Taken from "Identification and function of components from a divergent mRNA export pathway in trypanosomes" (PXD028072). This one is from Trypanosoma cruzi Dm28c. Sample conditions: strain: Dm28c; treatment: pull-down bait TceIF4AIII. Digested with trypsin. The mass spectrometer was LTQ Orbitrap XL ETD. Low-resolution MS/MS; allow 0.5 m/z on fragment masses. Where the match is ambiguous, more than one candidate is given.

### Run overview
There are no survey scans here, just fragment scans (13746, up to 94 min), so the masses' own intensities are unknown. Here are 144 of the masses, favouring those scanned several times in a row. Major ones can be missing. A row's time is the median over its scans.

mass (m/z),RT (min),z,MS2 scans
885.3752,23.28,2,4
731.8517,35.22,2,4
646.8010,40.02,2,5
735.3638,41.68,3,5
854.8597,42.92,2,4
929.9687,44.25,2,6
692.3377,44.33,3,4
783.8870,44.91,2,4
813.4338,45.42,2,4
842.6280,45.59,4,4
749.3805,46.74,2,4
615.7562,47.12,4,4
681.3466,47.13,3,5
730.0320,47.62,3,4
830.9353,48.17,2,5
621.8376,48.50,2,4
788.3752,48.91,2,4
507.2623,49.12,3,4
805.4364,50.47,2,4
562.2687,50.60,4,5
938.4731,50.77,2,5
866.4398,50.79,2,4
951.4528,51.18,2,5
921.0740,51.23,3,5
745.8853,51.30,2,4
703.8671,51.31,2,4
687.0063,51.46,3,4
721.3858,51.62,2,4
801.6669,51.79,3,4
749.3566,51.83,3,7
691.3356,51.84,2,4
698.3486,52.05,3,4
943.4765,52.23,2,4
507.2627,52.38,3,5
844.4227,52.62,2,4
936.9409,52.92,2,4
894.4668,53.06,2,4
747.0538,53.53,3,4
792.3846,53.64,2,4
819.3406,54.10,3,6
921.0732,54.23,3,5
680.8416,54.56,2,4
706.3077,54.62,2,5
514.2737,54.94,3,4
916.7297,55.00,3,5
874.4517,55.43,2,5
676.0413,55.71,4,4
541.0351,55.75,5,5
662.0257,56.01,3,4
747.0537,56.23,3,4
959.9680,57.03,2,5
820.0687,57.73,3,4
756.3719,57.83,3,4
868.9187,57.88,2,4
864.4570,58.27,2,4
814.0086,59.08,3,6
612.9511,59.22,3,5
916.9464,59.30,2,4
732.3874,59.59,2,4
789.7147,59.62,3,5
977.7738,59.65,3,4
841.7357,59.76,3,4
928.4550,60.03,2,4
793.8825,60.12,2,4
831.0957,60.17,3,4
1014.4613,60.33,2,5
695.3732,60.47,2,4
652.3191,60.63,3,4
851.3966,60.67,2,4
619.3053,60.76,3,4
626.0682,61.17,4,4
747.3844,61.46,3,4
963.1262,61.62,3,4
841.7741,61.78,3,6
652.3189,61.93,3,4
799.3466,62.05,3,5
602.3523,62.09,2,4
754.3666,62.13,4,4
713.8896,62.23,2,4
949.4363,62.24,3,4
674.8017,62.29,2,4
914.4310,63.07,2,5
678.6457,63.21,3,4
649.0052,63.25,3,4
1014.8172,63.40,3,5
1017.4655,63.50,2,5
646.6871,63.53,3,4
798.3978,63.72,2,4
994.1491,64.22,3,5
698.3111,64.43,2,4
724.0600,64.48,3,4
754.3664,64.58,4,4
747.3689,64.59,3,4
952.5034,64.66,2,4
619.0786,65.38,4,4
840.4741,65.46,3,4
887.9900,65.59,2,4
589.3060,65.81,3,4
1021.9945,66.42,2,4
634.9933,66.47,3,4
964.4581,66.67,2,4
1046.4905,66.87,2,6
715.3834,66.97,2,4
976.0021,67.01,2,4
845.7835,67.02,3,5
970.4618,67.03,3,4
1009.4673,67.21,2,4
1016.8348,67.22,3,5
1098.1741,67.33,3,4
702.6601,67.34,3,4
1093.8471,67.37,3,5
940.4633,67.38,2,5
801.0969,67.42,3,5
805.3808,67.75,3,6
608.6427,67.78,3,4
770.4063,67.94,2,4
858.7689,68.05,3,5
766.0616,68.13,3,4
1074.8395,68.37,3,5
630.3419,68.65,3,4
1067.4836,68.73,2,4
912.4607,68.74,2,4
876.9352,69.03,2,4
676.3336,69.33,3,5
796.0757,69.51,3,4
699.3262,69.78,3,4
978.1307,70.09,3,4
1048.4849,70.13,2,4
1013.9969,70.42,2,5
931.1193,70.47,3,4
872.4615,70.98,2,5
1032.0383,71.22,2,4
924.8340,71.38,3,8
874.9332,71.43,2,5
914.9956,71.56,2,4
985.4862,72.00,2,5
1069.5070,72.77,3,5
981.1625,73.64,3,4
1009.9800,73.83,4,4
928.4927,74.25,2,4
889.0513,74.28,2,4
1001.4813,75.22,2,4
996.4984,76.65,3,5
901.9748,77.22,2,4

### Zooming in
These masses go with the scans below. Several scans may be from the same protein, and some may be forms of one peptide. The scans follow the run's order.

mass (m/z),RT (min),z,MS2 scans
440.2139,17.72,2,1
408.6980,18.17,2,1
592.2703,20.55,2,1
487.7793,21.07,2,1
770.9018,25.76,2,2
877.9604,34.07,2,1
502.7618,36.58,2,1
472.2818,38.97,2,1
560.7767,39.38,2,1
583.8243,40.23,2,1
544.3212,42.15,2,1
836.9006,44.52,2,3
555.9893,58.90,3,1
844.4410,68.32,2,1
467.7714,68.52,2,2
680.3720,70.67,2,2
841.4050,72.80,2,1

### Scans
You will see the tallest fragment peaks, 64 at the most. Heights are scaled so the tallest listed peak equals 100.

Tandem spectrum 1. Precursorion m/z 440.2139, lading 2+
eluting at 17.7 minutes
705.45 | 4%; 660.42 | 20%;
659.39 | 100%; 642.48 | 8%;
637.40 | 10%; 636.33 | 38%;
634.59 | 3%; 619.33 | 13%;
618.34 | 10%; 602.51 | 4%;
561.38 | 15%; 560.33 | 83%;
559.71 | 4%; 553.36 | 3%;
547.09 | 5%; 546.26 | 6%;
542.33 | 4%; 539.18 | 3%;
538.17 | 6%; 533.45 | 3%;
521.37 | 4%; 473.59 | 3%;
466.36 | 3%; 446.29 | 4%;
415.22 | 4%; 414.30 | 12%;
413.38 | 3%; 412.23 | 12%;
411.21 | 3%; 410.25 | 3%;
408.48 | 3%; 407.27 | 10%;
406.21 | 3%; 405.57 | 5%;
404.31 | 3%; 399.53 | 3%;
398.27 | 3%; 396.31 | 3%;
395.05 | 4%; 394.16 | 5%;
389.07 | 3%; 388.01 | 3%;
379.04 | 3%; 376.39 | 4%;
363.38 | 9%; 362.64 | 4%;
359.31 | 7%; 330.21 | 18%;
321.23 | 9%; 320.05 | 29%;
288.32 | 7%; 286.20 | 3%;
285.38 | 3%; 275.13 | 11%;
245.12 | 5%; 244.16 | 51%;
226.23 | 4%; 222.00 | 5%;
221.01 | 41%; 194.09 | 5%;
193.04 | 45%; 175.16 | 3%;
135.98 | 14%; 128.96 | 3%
Peaks accounted for: {"y2": 244.16, "y3": 359.31, "y4": 446.29, "y5": 560.33, "y6": 659.39, "y6²⁺": 330.21, "b2": 221.01, "b3": 320.05, "b5": 521.37, "b6": 636.33, "y2-H2O": 226.23, "y5-H2O": 542.33, "b6-H2O": 618.34, "b6-NH3": 619.33, "a2": 193.04, "imm. Y": 135.98, "y5 13C": 561.38, "b6 13C": 637.40, "y6 13C": 660.42}
Best hit: GYVNSDPK [high, 99%]
From: Putative 3-oxo-5-alpha-steroid 4-dehydrogenase (C4B63_11g67, A0A2V2VWH9)

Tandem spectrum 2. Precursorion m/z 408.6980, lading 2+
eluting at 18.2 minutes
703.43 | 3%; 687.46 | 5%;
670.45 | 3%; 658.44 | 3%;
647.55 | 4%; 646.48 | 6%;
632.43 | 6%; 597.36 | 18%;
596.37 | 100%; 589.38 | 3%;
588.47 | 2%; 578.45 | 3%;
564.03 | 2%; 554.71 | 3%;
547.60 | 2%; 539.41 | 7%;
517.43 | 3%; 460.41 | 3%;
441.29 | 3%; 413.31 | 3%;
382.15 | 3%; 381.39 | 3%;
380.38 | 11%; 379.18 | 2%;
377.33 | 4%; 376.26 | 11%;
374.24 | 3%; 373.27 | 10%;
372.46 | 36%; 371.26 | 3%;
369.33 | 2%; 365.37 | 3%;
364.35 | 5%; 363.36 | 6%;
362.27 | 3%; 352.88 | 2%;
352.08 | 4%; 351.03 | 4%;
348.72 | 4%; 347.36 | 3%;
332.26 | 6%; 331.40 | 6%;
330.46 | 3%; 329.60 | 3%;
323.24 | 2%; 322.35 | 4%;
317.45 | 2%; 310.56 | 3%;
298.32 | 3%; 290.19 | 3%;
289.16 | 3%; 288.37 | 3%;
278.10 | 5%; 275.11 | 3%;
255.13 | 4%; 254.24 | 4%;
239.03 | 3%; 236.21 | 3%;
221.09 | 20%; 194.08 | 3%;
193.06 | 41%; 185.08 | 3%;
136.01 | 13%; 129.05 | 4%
Peaks accounted for: {"y2": 275.11, "y3": 376.26, "y5": 596.37, "y6²⁺": 380.38, "b2": 221.09, "b3": 278.10, "b4": 441.29, "a2": 193.06, "imm. Y": 136.01, "y5 13C": 597.36}
Best hit: GYGYTQK [high, 99%]
From: Putative 3-oxo-5-alpha-steroid 4-dehydrogenase (C4B63_11g67, A0A2V2VWH9)

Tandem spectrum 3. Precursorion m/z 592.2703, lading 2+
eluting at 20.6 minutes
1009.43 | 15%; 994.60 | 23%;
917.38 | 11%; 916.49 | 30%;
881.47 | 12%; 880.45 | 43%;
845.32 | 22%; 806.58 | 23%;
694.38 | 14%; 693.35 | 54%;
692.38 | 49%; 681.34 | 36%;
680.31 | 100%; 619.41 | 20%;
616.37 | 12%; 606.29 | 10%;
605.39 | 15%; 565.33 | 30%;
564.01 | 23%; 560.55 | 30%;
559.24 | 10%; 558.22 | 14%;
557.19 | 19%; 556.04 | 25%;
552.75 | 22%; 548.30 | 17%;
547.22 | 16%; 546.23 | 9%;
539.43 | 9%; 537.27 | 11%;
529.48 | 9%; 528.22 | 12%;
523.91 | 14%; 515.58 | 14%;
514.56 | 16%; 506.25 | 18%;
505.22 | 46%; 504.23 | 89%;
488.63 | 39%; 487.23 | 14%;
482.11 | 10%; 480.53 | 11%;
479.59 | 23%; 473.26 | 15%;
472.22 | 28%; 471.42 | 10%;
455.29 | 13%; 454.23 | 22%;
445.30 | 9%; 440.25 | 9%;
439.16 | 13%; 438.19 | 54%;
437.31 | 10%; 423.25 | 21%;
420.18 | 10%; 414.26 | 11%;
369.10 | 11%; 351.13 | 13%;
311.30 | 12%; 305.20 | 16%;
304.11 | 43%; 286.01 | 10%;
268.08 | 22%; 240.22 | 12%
Peaks accounted for: {"y2": 304.11, "y4": 504.23, "y5": 619.41, "y7": 845.32, "y7²⁺": 423.25, "y8": 916.49, "b2": 268.08, "b5": 565.33, "b6": 680.31, "b8": 880.45, "b9": 1009.43, "y4-NH3": 487.23, "b5-H2O": 547.22, "b5-NH3": 548.30, "a2": 240.22, "a3": 311.30, "b6 13C": 681.34, "b8 13C": 881.47, "y8 13C": 917.38}
Best hit: [Gln->pyro-Glu]-QRAPEDAEER [high, 99%]
From: Thymidylate kinase-like domain-containing protein (TCDM_14430, V5D316)

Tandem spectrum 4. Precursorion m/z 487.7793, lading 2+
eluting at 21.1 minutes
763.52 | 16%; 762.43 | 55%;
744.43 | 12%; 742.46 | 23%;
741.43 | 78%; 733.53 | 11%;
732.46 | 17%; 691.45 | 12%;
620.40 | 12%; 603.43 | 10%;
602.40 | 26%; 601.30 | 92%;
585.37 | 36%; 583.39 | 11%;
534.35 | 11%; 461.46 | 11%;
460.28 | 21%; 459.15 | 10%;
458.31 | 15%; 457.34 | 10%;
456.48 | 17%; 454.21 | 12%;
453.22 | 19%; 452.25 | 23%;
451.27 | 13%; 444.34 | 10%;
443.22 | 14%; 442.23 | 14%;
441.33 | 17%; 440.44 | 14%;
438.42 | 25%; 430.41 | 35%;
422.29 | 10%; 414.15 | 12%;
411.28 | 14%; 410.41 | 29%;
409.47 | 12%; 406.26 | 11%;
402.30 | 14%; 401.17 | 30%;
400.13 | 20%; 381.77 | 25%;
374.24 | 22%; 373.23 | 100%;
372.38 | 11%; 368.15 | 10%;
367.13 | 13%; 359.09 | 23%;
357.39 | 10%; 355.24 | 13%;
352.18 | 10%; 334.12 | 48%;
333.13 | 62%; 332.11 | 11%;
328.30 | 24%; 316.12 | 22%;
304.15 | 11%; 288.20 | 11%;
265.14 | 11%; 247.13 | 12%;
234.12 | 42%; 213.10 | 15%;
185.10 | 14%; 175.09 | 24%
Peaks accounted for: {"y2": 234.12, "y4": 406.26, "y5": 534.35, "y7": 762.43, "y7²⁺": 381.77, "y8²⁺": 438.42, "b2": 213.10, "b3": 328.30, "b4": 441.33, "b7": 741.43, "y7-H2O": 744.43, "a2": 185.10, "b7 13C": 742.46, "y7 13C": 763.52}
Best hit: VIDLKGDSK [high, 99%]
From: ATP synthase subunit beta (TCDM_08090, V5B8F9)

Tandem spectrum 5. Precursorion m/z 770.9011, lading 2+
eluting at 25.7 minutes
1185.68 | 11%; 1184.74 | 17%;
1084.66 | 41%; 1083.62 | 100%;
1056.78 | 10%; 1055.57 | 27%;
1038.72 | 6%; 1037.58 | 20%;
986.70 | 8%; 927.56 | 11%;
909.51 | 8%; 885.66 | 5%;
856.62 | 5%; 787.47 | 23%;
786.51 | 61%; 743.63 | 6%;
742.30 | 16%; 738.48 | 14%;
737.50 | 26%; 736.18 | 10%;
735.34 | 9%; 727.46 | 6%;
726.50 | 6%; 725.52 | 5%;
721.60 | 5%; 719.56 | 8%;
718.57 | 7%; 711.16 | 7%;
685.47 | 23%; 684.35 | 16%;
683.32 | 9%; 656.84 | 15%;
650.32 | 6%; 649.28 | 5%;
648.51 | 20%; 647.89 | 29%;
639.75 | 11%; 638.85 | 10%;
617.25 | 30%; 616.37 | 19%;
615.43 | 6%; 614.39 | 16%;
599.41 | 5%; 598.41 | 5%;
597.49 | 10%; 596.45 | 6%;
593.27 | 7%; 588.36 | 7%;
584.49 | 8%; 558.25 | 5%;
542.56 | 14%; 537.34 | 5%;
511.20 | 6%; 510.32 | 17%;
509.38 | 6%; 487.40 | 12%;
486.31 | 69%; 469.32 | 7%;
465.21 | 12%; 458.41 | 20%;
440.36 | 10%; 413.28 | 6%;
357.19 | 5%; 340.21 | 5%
Peaks accounted for: {"y4": 486.31, "y5": 614.39, "y6": 685.47, "y7": 786.51, "y8": 885.66, "y9": 986.70, "y10": 1083.62, "y10²⁺": 542.56, "y11": 1184.74, "y12²⁺": 656.84, "y13²⁺": 721.60, "b3": 357.19, "b4": 458.41, "b8": 856.62, "b9": 927.56, "b10": 1055.57, "y4-NH3": 469.32, "y5-H2O": 596.45, "b3-NH3": 340.21, "b4-H2O": 440.36, "b5-H2O": 537.34, "b7-H2O": 737.50, "b9-H2O": 909.51, "b10-H2O": 1037.58, "a7": 727.46, "y4 13C": 487.40, "y5 13C": 615.43, "y7 13C": 787.47, "y10 13C": 1084.66, "y11 13C": 1185.68}
Best hit: VEQTPTVTAQPNQK [high, 99%]
From: Thymidylate kinase-like domain-containing protein (TCDM_14430, V5D316)

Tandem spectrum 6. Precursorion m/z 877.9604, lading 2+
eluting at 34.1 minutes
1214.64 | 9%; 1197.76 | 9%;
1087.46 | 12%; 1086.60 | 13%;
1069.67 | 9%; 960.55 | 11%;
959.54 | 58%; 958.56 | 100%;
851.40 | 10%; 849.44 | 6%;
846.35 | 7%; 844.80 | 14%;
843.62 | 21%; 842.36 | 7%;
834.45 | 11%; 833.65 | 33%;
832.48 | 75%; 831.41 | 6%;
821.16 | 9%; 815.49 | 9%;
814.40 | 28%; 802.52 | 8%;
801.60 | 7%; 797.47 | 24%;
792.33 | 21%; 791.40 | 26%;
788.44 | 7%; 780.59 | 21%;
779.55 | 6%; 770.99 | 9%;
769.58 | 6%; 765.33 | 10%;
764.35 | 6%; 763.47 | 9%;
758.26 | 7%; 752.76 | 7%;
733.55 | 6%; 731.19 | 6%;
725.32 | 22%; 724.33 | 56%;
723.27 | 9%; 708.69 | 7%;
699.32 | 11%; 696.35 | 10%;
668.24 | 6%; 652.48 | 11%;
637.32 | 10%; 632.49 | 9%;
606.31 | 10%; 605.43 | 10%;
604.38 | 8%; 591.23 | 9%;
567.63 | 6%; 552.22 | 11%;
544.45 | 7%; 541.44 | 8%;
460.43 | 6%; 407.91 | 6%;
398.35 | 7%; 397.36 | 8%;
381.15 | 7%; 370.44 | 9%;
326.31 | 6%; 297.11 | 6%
Peaks accounted for: {"y7": 605.43, "y8": 733.55, "y10": 958.56, "y11": 1086.60, "y12": 1214.64, "b5": 541.44, "b7": 797.47, "y11-NH3": 1069.67, "b6-NH3": 652.48, "b7-H2O": 779.55, "b7-NH3": 780.59, "a7": 769.58, "y10 13C": 959.54}
Best hit: LLSNLQQPQQGGGTTGR [fairly high, 90%]
From: AAA ATPase (TCDM_05753, V5BI42)

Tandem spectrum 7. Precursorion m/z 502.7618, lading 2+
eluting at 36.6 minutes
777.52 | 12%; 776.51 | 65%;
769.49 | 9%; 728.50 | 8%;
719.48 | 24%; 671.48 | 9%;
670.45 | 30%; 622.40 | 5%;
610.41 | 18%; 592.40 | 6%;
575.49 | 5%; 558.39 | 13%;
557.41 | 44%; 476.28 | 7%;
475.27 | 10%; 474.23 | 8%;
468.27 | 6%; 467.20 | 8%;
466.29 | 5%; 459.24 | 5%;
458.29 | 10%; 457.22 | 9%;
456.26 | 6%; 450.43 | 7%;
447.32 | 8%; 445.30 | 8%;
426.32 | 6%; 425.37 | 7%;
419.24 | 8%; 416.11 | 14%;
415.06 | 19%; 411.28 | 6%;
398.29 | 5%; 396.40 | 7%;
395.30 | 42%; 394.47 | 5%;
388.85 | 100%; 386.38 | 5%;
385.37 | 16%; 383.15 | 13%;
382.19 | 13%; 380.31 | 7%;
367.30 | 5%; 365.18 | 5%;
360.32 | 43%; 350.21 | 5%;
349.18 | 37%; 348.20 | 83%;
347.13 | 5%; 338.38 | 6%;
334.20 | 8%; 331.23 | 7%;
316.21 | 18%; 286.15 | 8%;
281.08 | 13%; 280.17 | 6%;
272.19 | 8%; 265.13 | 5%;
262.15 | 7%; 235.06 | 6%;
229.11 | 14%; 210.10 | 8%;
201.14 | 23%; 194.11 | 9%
Peaks accounted for: {"y2": 338.38, "y3": 395.30, "y5": 622.40, "y6": 719.48, "y6²⁺": 360.32, "y7": 776.51, "y7²⁺": 388.85, "y8²⁺": 445.30, "b2": 229.11, "b3": 286.15, "b6": 610.41, "b4-H2O": 365.18, "b6-H2O": 592.40, "a2": 201.14, "y3 13C": 396.40, "y7 13C": 777.52}
Best hit: DLGPQVGYR [high, 99%]
From: Putative 3-oxo-5-alpha-steroid 4-dehydrogenase (C4B63_11g67, A0A2V2VWH9)

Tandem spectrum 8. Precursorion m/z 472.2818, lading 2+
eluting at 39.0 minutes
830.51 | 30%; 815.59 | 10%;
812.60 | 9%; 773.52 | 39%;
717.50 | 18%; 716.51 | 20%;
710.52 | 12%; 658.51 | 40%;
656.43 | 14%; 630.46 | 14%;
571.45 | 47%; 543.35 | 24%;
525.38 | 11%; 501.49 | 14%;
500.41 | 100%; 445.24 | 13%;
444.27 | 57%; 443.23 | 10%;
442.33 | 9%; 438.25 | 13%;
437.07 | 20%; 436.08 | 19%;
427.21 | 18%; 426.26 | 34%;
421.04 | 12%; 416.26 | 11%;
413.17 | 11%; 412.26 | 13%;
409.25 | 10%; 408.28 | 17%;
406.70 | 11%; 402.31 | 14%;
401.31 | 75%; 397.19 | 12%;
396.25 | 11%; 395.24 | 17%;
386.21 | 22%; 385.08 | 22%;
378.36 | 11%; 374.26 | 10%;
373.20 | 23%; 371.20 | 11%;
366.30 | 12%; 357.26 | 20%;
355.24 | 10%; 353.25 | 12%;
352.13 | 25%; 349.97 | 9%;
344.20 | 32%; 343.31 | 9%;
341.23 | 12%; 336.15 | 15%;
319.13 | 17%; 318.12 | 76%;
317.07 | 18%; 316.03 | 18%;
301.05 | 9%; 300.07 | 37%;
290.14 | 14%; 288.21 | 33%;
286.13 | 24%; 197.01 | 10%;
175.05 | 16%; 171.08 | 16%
Peaks accounted for: {"y1": 175.05, "y2": 288.21, "y3": 401.31, "y4": 500.41, "y5": 571.45, "y6": 658.51, "y7": 773.52, "y8": 830.51, "b2": 171.08, "b3": 286.13, "b4": 373.20, "b5": 444.27, "b6": 543.35, "b7": 656.43, "b4-H2O": 355.24, "b5-H2O": 426.26, "y3 13C": 402.31, "b5 13C": 445.24, "y4 13C": 501.49}
Best hit: LGDSAVLIR [high, 99%]
From: Thymidylate kinase-like domain-containing protein (TCDM_14430, V5D316)

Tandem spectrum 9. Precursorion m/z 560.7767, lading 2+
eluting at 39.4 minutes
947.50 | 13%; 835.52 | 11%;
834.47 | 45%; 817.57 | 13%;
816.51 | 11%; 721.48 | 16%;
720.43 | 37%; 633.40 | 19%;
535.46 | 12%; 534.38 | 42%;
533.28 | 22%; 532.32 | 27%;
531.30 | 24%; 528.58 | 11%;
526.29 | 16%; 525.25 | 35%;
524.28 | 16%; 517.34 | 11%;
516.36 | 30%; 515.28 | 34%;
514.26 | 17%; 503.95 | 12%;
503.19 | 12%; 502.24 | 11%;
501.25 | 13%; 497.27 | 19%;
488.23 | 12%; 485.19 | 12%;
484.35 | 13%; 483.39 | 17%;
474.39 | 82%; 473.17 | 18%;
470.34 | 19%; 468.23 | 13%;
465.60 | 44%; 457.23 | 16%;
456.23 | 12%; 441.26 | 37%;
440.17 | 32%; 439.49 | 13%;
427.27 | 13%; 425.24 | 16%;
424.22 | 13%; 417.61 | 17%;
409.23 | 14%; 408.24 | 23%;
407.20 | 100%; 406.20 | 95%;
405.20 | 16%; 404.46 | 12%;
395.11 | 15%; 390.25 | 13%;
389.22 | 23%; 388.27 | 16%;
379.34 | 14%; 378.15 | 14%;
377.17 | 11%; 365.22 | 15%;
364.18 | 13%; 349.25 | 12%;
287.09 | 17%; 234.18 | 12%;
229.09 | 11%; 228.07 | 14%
Peaks accounted for: {"y2": 234.18, "y4": 534.38, "y5": 633.40, "y6": 720.43, "y7": 834.47, "y8": 947.50, "y8²⁺": 474.39, "b2": 287.09, "b4": 488.23, "b4-H2O": 470.34, "y4 13C": 535.46, "y6 13C": 721.48, "y7 13C": 835.52}
Best hit: [Acetyl]-MINSVYHSK [high, 99%]
From: Thymidylate kinase-like domain-containing protein (TCDM_14430, V5D316)

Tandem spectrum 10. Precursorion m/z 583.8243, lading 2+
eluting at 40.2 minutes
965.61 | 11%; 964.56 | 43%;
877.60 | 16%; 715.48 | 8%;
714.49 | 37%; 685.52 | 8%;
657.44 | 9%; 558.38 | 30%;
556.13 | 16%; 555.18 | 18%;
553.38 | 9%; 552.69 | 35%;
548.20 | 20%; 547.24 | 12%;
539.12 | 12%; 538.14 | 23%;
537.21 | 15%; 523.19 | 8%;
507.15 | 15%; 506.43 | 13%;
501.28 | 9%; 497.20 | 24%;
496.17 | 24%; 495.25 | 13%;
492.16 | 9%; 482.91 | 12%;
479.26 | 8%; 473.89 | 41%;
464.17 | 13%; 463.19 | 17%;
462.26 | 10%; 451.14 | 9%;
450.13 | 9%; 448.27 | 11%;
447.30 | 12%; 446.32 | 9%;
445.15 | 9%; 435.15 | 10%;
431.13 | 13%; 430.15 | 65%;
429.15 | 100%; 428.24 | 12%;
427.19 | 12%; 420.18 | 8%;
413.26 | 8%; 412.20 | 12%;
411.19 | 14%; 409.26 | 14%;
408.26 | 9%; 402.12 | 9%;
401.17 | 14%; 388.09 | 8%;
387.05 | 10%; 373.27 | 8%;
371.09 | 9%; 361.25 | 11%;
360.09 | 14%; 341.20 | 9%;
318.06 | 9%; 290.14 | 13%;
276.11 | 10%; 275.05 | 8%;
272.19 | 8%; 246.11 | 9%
Peaks accounted for: {"y3": 373.27, "y4": 501.28, "y5": 558.38, "y6": 657.44, "y7": 714.49, "y8": 877.60, "y9": 964.56, "y9²⁺": 482.91, "b3": 290.14, "y9-H2O²⁺": 473.89, "b3-H2O": 272.19, "b4-H2O": 435.15, "b5-H2O": 492.16, "y7 13C": 715.48, "y9 13C": 965.61}
Best hit: TTSYGVGQIIK [high, 99%]
From: Glycerate kinase (TCDM_06036, V5AXK4)

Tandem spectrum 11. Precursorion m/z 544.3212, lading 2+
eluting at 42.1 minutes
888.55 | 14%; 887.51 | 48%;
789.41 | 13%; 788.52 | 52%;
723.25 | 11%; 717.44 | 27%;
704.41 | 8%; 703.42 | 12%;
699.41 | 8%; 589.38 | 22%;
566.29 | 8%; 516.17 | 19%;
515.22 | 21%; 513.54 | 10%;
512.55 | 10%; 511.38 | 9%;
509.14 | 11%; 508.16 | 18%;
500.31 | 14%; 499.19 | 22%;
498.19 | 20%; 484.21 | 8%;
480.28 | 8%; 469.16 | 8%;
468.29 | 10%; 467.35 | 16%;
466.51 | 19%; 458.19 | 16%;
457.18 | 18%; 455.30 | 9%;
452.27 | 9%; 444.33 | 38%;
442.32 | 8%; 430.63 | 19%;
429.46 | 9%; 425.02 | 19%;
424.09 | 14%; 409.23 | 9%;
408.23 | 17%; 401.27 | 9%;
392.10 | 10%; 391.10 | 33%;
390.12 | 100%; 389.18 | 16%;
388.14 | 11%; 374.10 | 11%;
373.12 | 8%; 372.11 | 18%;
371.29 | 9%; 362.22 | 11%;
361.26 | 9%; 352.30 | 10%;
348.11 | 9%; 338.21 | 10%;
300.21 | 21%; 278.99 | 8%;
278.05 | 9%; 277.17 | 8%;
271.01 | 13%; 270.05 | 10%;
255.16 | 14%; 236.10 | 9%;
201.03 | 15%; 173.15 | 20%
Peaks accounted for: {"y3": 389.18, "y5": 589.38, "y6": 717.44, "y7": 788.52, "y8": 887.51, "y8²⁺": 444.33, "b2": 201.03, "b3": 300.21, "b4": 371.29, "b7": 699.41, "a2": 173.15, "y7 13C": 789.41, "y8 13C": 888.55}
Best hit: SLVAQSLIEK [high, 99%]
From: Thymidylate kinase-like domain-containing protein (TCDM_14430, V5D316)

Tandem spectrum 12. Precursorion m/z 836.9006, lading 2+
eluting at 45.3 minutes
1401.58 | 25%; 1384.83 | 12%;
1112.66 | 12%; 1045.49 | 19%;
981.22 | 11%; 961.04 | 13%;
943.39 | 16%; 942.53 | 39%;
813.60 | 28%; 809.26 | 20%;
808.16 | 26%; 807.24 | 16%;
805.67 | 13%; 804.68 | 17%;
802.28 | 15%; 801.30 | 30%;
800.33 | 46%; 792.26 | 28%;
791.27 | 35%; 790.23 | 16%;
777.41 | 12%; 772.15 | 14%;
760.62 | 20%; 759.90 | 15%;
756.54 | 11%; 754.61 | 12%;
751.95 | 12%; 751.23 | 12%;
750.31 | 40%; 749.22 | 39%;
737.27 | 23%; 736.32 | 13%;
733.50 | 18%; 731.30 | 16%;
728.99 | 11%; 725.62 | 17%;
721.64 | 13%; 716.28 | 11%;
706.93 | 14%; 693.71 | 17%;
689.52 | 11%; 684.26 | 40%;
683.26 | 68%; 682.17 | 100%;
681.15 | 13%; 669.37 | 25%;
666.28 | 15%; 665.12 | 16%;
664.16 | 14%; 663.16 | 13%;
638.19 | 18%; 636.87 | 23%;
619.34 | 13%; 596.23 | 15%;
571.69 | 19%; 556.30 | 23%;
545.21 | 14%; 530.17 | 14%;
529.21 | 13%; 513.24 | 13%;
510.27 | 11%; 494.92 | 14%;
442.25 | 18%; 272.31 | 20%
Peaks accounted for: {"y4": 442.25, "y5": 513.24, "y7": 669.37, "y8": 756.54, "y9": 813.60, "y10": 942.53, "y12": 1112.66, "y13²⁺": 636.87, "b7": 731.30, "y2 or b3": 272.31, "y14 or b15": 1401.58, "y10 13C": 943.39}
Best hit: GVDEC[Carbamidomethyl]GIEGSGVAGIPR [high, 99%]
From: Cathepsin B-like protease (tccb, O61066)

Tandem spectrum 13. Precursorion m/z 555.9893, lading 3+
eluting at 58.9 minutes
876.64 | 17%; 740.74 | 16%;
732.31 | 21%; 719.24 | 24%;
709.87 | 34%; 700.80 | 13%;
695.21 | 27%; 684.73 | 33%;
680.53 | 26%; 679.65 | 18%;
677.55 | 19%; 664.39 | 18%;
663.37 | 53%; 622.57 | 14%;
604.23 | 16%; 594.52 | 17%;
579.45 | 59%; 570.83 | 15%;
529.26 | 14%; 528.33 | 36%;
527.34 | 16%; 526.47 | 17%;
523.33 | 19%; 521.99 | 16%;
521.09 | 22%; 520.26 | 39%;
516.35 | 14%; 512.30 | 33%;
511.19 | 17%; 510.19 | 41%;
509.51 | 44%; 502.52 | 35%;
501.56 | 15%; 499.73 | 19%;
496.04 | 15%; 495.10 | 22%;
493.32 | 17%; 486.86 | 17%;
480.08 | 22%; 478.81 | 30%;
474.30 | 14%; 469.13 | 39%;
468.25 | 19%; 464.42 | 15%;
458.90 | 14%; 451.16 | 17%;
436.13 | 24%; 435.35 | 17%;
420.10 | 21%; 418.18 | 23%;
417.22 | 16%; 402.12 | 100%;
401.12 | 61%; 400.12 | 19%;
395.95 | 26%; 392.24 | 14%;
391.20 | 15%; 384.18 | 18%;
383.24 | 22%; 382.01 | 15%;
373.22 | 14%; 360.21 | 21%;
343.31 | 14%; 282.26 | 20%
Peaks accounted for: {"y6": 663.37, "y11²⁺": 579.45, "y13²⁺": 684.73, "b5": 509.51, "b7": 677.55, "b8²⁺": 395.95, "b10²⁺": 502.52, "b14²⁺": 709.87, "b3-NH3": 282.26, "y6 13C": 664.39}
Best hit: GKLPIPAINVNDSVTK [high, 99%]
From: Adenosylhomocysteinase (TCDM_07587, V5B9M2)

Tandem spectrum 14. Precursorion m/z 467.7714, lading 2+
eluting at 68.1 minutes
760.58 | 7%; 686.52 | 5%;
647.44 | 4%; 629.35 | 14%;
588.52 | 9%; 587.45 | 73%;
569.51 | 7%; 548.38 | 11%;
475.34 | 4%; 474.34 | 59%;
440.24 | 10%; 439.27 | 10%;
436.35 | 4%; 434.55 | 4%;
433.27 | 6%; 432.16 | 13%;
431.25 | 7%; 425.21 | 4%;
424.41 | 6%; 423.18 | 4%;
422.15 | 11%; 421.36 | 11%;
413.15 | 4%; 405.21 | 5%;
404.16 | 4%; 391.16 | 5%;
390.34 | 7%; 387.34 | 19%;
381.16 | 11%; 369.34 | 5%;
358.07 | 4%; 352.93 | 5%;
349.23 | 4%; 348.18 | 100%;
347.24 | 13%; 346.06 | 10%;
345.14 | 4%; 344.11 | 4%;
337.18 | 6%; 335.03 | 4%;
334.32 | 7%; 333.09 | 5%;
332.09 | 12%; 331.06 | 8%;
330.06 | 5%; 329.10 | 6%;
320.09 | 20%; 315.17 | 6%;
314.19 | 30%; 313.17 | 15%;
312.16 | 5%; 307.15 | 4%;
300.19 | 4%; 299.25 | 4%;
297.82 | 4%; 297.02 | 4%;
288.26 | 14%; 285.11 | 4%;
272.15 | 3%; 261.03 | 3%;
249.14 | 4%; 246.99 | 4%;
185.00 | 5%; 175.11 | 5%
Peaks accounted for: {"y1": 175.11, "y2": 288.26, "y3": 387.34, "y4": 474.34, "y5": 587.45, "b3": 348.18, "b5": 548.38, "b6": 647.44, "b7": 760.58, "y3-H2O": 369.34, "y5-H2O": 569.51, "b6-H2O": 629.35, "a3": 320.09, "y4 13C": 475.34, "y5 13C": 588.52}
Best hit: FAELSVLR [high, 99%]
From: Aldehyde dehydrogenase (TCDM_01424, V5DQM2)

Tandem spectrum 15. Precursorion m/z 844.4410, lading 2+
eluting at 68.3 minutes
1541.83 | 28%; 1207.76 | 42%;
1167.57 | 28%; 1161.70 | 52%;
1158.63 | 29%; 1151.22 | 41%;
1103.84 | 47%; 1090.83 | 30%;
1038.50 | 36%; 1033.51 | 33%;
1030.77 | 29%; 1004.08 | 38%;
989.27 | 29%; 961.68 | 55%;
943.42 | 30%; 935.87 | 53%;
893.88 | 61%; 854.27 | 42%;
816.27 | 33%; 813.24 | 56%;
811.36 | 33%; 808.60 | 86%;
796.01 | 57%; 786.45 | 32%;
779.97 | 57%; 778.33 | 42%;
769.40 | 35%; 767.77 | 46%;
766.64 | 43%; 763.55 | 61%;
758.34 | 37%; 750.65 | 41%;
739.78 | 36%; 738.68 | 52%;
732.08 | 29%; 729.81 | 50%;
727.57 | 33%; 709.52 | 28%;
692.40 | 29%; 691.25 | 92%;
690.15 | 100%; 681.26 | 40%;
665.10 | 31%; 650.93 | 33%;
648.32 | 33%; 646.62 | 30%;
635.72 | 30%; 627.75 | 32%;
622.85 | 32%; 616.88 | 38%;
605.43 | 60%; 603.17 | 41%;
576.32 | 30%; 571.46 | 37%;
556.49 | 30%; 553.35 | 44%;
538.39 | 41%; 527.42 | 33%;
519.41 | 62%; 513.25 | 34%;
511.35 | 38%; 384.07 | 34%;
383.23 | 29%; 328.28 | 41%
Peaks accounted for: {"y5": 519.41, "y9": 961.68, "y10": 1090.83, "y11": 1161.70, "y12²⁺": 616.88, "y13²⁺": 681.26, "y14²⁺": 738.68, "b3": 328.28, "b5": 527.42, "b9": 943.42, "b15": 1541.83, "b7-H2O": 709.52}
Best hit: [Formyl]-LADQAAEDTILTTGIK [medium, 80%]
From: ATP synthase subunit beta (TCDM_08090, V5B8F9), if the peptide is right

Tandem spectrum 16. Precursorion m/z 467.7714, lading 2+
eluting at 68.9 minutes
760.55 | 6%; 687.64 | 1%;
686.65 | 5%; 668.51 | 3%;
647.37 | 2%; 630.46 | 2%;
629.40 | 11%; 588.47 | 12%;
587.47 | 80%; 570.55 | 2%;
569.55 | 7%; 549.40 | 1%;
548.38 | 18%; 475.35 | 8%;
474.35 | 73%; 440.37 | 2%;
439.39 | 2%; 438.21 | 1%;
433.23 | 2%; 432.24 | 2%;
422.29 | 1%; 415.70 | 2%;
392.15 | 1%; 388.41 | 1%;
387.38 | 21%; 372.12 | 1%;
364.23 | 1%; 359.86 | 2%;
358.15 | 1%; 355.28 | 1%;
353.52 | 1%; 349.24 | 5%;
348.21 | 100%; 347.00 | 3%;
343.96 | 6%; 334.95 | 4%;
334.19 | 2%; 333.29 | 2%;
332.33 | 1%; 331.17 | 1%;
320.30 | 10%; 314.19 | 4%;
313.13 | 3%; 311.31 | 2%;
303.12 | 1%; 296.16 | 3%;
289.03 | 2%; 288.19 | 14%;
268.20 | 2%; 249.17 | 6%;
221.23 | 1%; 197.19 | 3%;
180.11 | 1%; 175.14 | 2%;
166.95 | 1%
Same precursor as scan 14. Shared peaks include scan 14's b3, b5, b7, y1, y2, y3, y4 and y5.
Peaks accounted for: {"y1": 175.14, "y2": 288.19, "y3": 387.38, "y4": 474.35, "y5": 587.47, "b3": 348.21, "b5": 548.38, "b7": 760.55, "y5-H2O": 569.55, "b6-H2O": 629.40, "a3": 320.30, "y3 13C": 388.41, "y4 13C": 475.35, "b5 13C": 549.40, "y5-H2O 13C": 570.55, "y5 13C": 588.47, "b6-H2O 13C": 630.46}
Best hit: FAELSVLR [high, 99%]
From: Aldehyde dehydrogenase (TCDM_01424, V5DQM2)

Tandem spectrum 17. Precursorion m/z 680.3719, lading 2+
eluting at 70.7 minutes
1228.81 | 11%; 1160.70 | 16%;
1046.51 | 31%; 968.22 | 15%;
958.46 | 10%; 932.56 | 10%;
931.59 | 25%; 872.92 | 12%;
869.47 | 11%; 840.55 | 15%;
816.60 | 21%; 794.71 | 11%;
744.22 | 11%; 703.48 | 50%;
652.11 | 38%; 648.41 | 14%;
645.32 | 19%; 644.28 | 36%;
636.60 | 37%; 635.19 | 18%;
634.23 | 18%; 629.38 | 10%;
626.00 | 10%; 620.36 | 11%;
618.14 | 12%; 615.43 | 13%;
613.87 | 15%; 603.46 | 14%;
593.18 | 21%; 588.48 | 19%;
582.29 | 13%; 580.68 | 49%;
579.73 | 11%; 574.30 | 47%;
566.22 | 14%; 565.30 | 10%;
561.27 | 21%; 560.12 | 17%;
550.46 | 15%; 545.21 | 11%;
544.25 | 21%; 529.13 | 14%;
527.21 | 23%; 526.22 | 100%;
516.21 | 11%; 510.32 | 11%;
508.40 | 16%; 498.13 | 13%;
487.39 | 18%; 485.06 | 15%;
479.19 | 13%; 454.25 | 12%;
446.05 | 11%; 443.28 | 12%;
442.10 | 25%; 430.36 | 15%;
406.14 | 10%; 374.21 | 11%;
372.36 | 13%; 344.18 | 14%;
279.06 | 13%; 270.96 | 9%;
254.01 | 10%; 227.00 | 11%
Peaks accounted for: {"y3": 374.21, "y4": 487.39, "y5": 574.30, "y6": 703.48, "y7": 816.60, "y8": 931.59, "y9": 1046.51, "y10²⁺": 580.68, "b5": 544.25, "b5-H2O": 526.22, "b5-H2O 13C": 527.21, "y8 13C": 932.56}
Best hit: LSLDDIESIINK [high, 99%]
From: Putative PRP8 protein (C4B63_2g154, A0A2V2W373)

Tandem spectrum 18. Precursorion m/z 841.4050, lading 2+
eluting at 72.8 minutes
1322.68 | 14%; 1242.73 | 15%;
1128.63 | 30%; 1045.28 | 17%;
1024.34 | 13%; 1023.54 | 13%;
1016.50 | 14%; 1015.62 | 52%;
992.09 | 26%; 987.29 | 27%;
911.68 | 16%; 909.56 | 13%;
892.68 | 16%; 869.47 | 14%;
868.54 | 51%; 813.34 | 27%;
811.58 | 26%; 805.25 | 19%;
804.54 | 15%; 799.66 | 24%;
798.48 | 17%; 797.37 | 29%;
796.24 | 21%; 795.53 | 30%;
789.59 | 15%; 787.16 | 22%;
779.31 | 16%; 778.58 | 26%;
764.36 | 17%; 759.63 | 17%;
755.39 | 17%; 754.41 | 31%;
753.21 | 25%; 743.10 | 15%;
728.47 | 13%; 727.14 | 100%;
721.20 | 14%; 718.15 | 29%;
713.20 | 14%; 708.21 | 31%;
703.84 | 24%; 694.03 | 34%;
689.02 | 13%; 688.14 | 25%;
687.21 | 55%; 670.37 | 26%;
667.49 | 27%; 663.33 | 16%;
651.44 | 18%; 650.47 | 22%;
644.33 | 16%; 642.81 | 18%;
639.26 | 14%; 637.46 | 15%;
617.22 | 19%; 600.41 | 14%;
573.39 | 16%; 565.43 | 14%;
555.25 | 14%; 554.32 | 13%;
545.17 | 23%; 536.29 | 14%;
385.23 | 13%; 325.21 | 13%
Peaks accounted for: {"y5": 565.43, "y8": 868.54, "y9": 1015.62, "y10": 1128.63, "y13²⁺": 727.14, "b5": 554.32, "b6": 667.49, "b5-H2O": 536.29, "b6-NH3": 650.47, "y8 13C": 869.47, "y9 13C": 1016.50}
Best hit: DNPNLLFDMGGFSVR [fairly high, 90%]
From: Putative PRP8 protein (C4B63_2g154, A0A2V2W373)

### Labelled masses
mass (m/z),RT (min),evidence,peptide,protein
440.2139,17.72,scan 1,GYVNSDPK,Putative 3-oxo-5-alpha-steroid 4-dehydrogenase (A0A2V2VWH9)
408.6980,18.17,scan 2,GYGYTQK,Putative 3-oxo-5-alpha-steroid 4-dehydrogenase (A0A2V2VWH9)
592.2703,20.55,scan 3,[Gln->pyro-Glu]-QRAPEDAEER,Thymidylate kinase-like domain-containing protein (V5D316)
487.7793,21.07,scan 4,VIDLKGDSK,ATP synthase subunit beta (V5B8F9)
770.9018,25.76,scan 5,VEQTPTVTAQPNQK,Thymidylate kinase-like domain-containing protein (V5D316)
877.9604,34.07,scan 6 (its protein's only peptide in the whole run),LLSNLQQPQQGGGTTGR,AAA ATPase (V5BI42) (rests on one peptide)
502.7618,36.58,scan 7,DLGPQVGYR,Putative 3-oxo-5-alpha-steroid 4-dehydrogenase (A0A2V2VWH9)
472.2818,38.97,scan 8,LGDSAVLIR,Thymidylate kinase-like domain-containing protein (V5D316)
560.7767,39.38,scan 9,[Acetyl]-MINSVYHSK,Thymidylate kinase-like domain-containing protein (V5D316)
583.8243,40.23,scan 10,TTSYGVGQIIK,Glycerate kinase (V5AXK4)
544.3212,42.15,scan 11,SLVAQSLIEK,Thymidylate kinase-like domain-containing protein (V5D316)
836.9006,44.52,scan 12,GVDEC[Carbamidomethyl]GIEGSGVAGIPR,tccb
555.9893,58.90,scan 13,GKLPIPAINVNDSVTK,Adenosylhomocysteinase (V5B9M2)
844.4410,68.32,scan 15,[Formyl]-LADQAAEDTILTTGIK (uncertain),"ATP synthase subunit beta (V5B8F9), if the peptide is right"
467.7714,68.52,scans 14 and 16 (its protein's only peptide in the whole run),FAELSVLR,Aldehyde dehydrogenase (V5DQM2) (rests on one peptide)
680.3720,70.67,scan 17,LSLDDIESIINK,Putative PRP8 protein (A0A2V2W373)
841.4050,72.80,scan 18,DNPNLLFDMGGFSVR,Putative PRP8 protein (A0A2V2W373)

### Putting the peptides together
- Scans 1, 2 and 7: 3 peptides of Putative 3-oxo-5-alpha-steroid 4-dehydrogenase (C4B63_11g67, A0A2V2VWH9). These scans cover residues 137-145, 177-183 and 337-344 of its 356 residues.
- Scans 3, 5, 8, 9 and 11: 5 peptides of Thymidylate kinase-like domain-containing protein (TCDM_14430, V5D316). These scans cover residues 1-9, 38-51, 65-83 and 188-197 of its 261 residues.
- Scans 17 and 18: 2 peptides of Putative PRP8 protein (C4B63_2g154, A0A2V2W373). These scans cover residues 1235-1249 and 1456-1467 of its 2042 residues.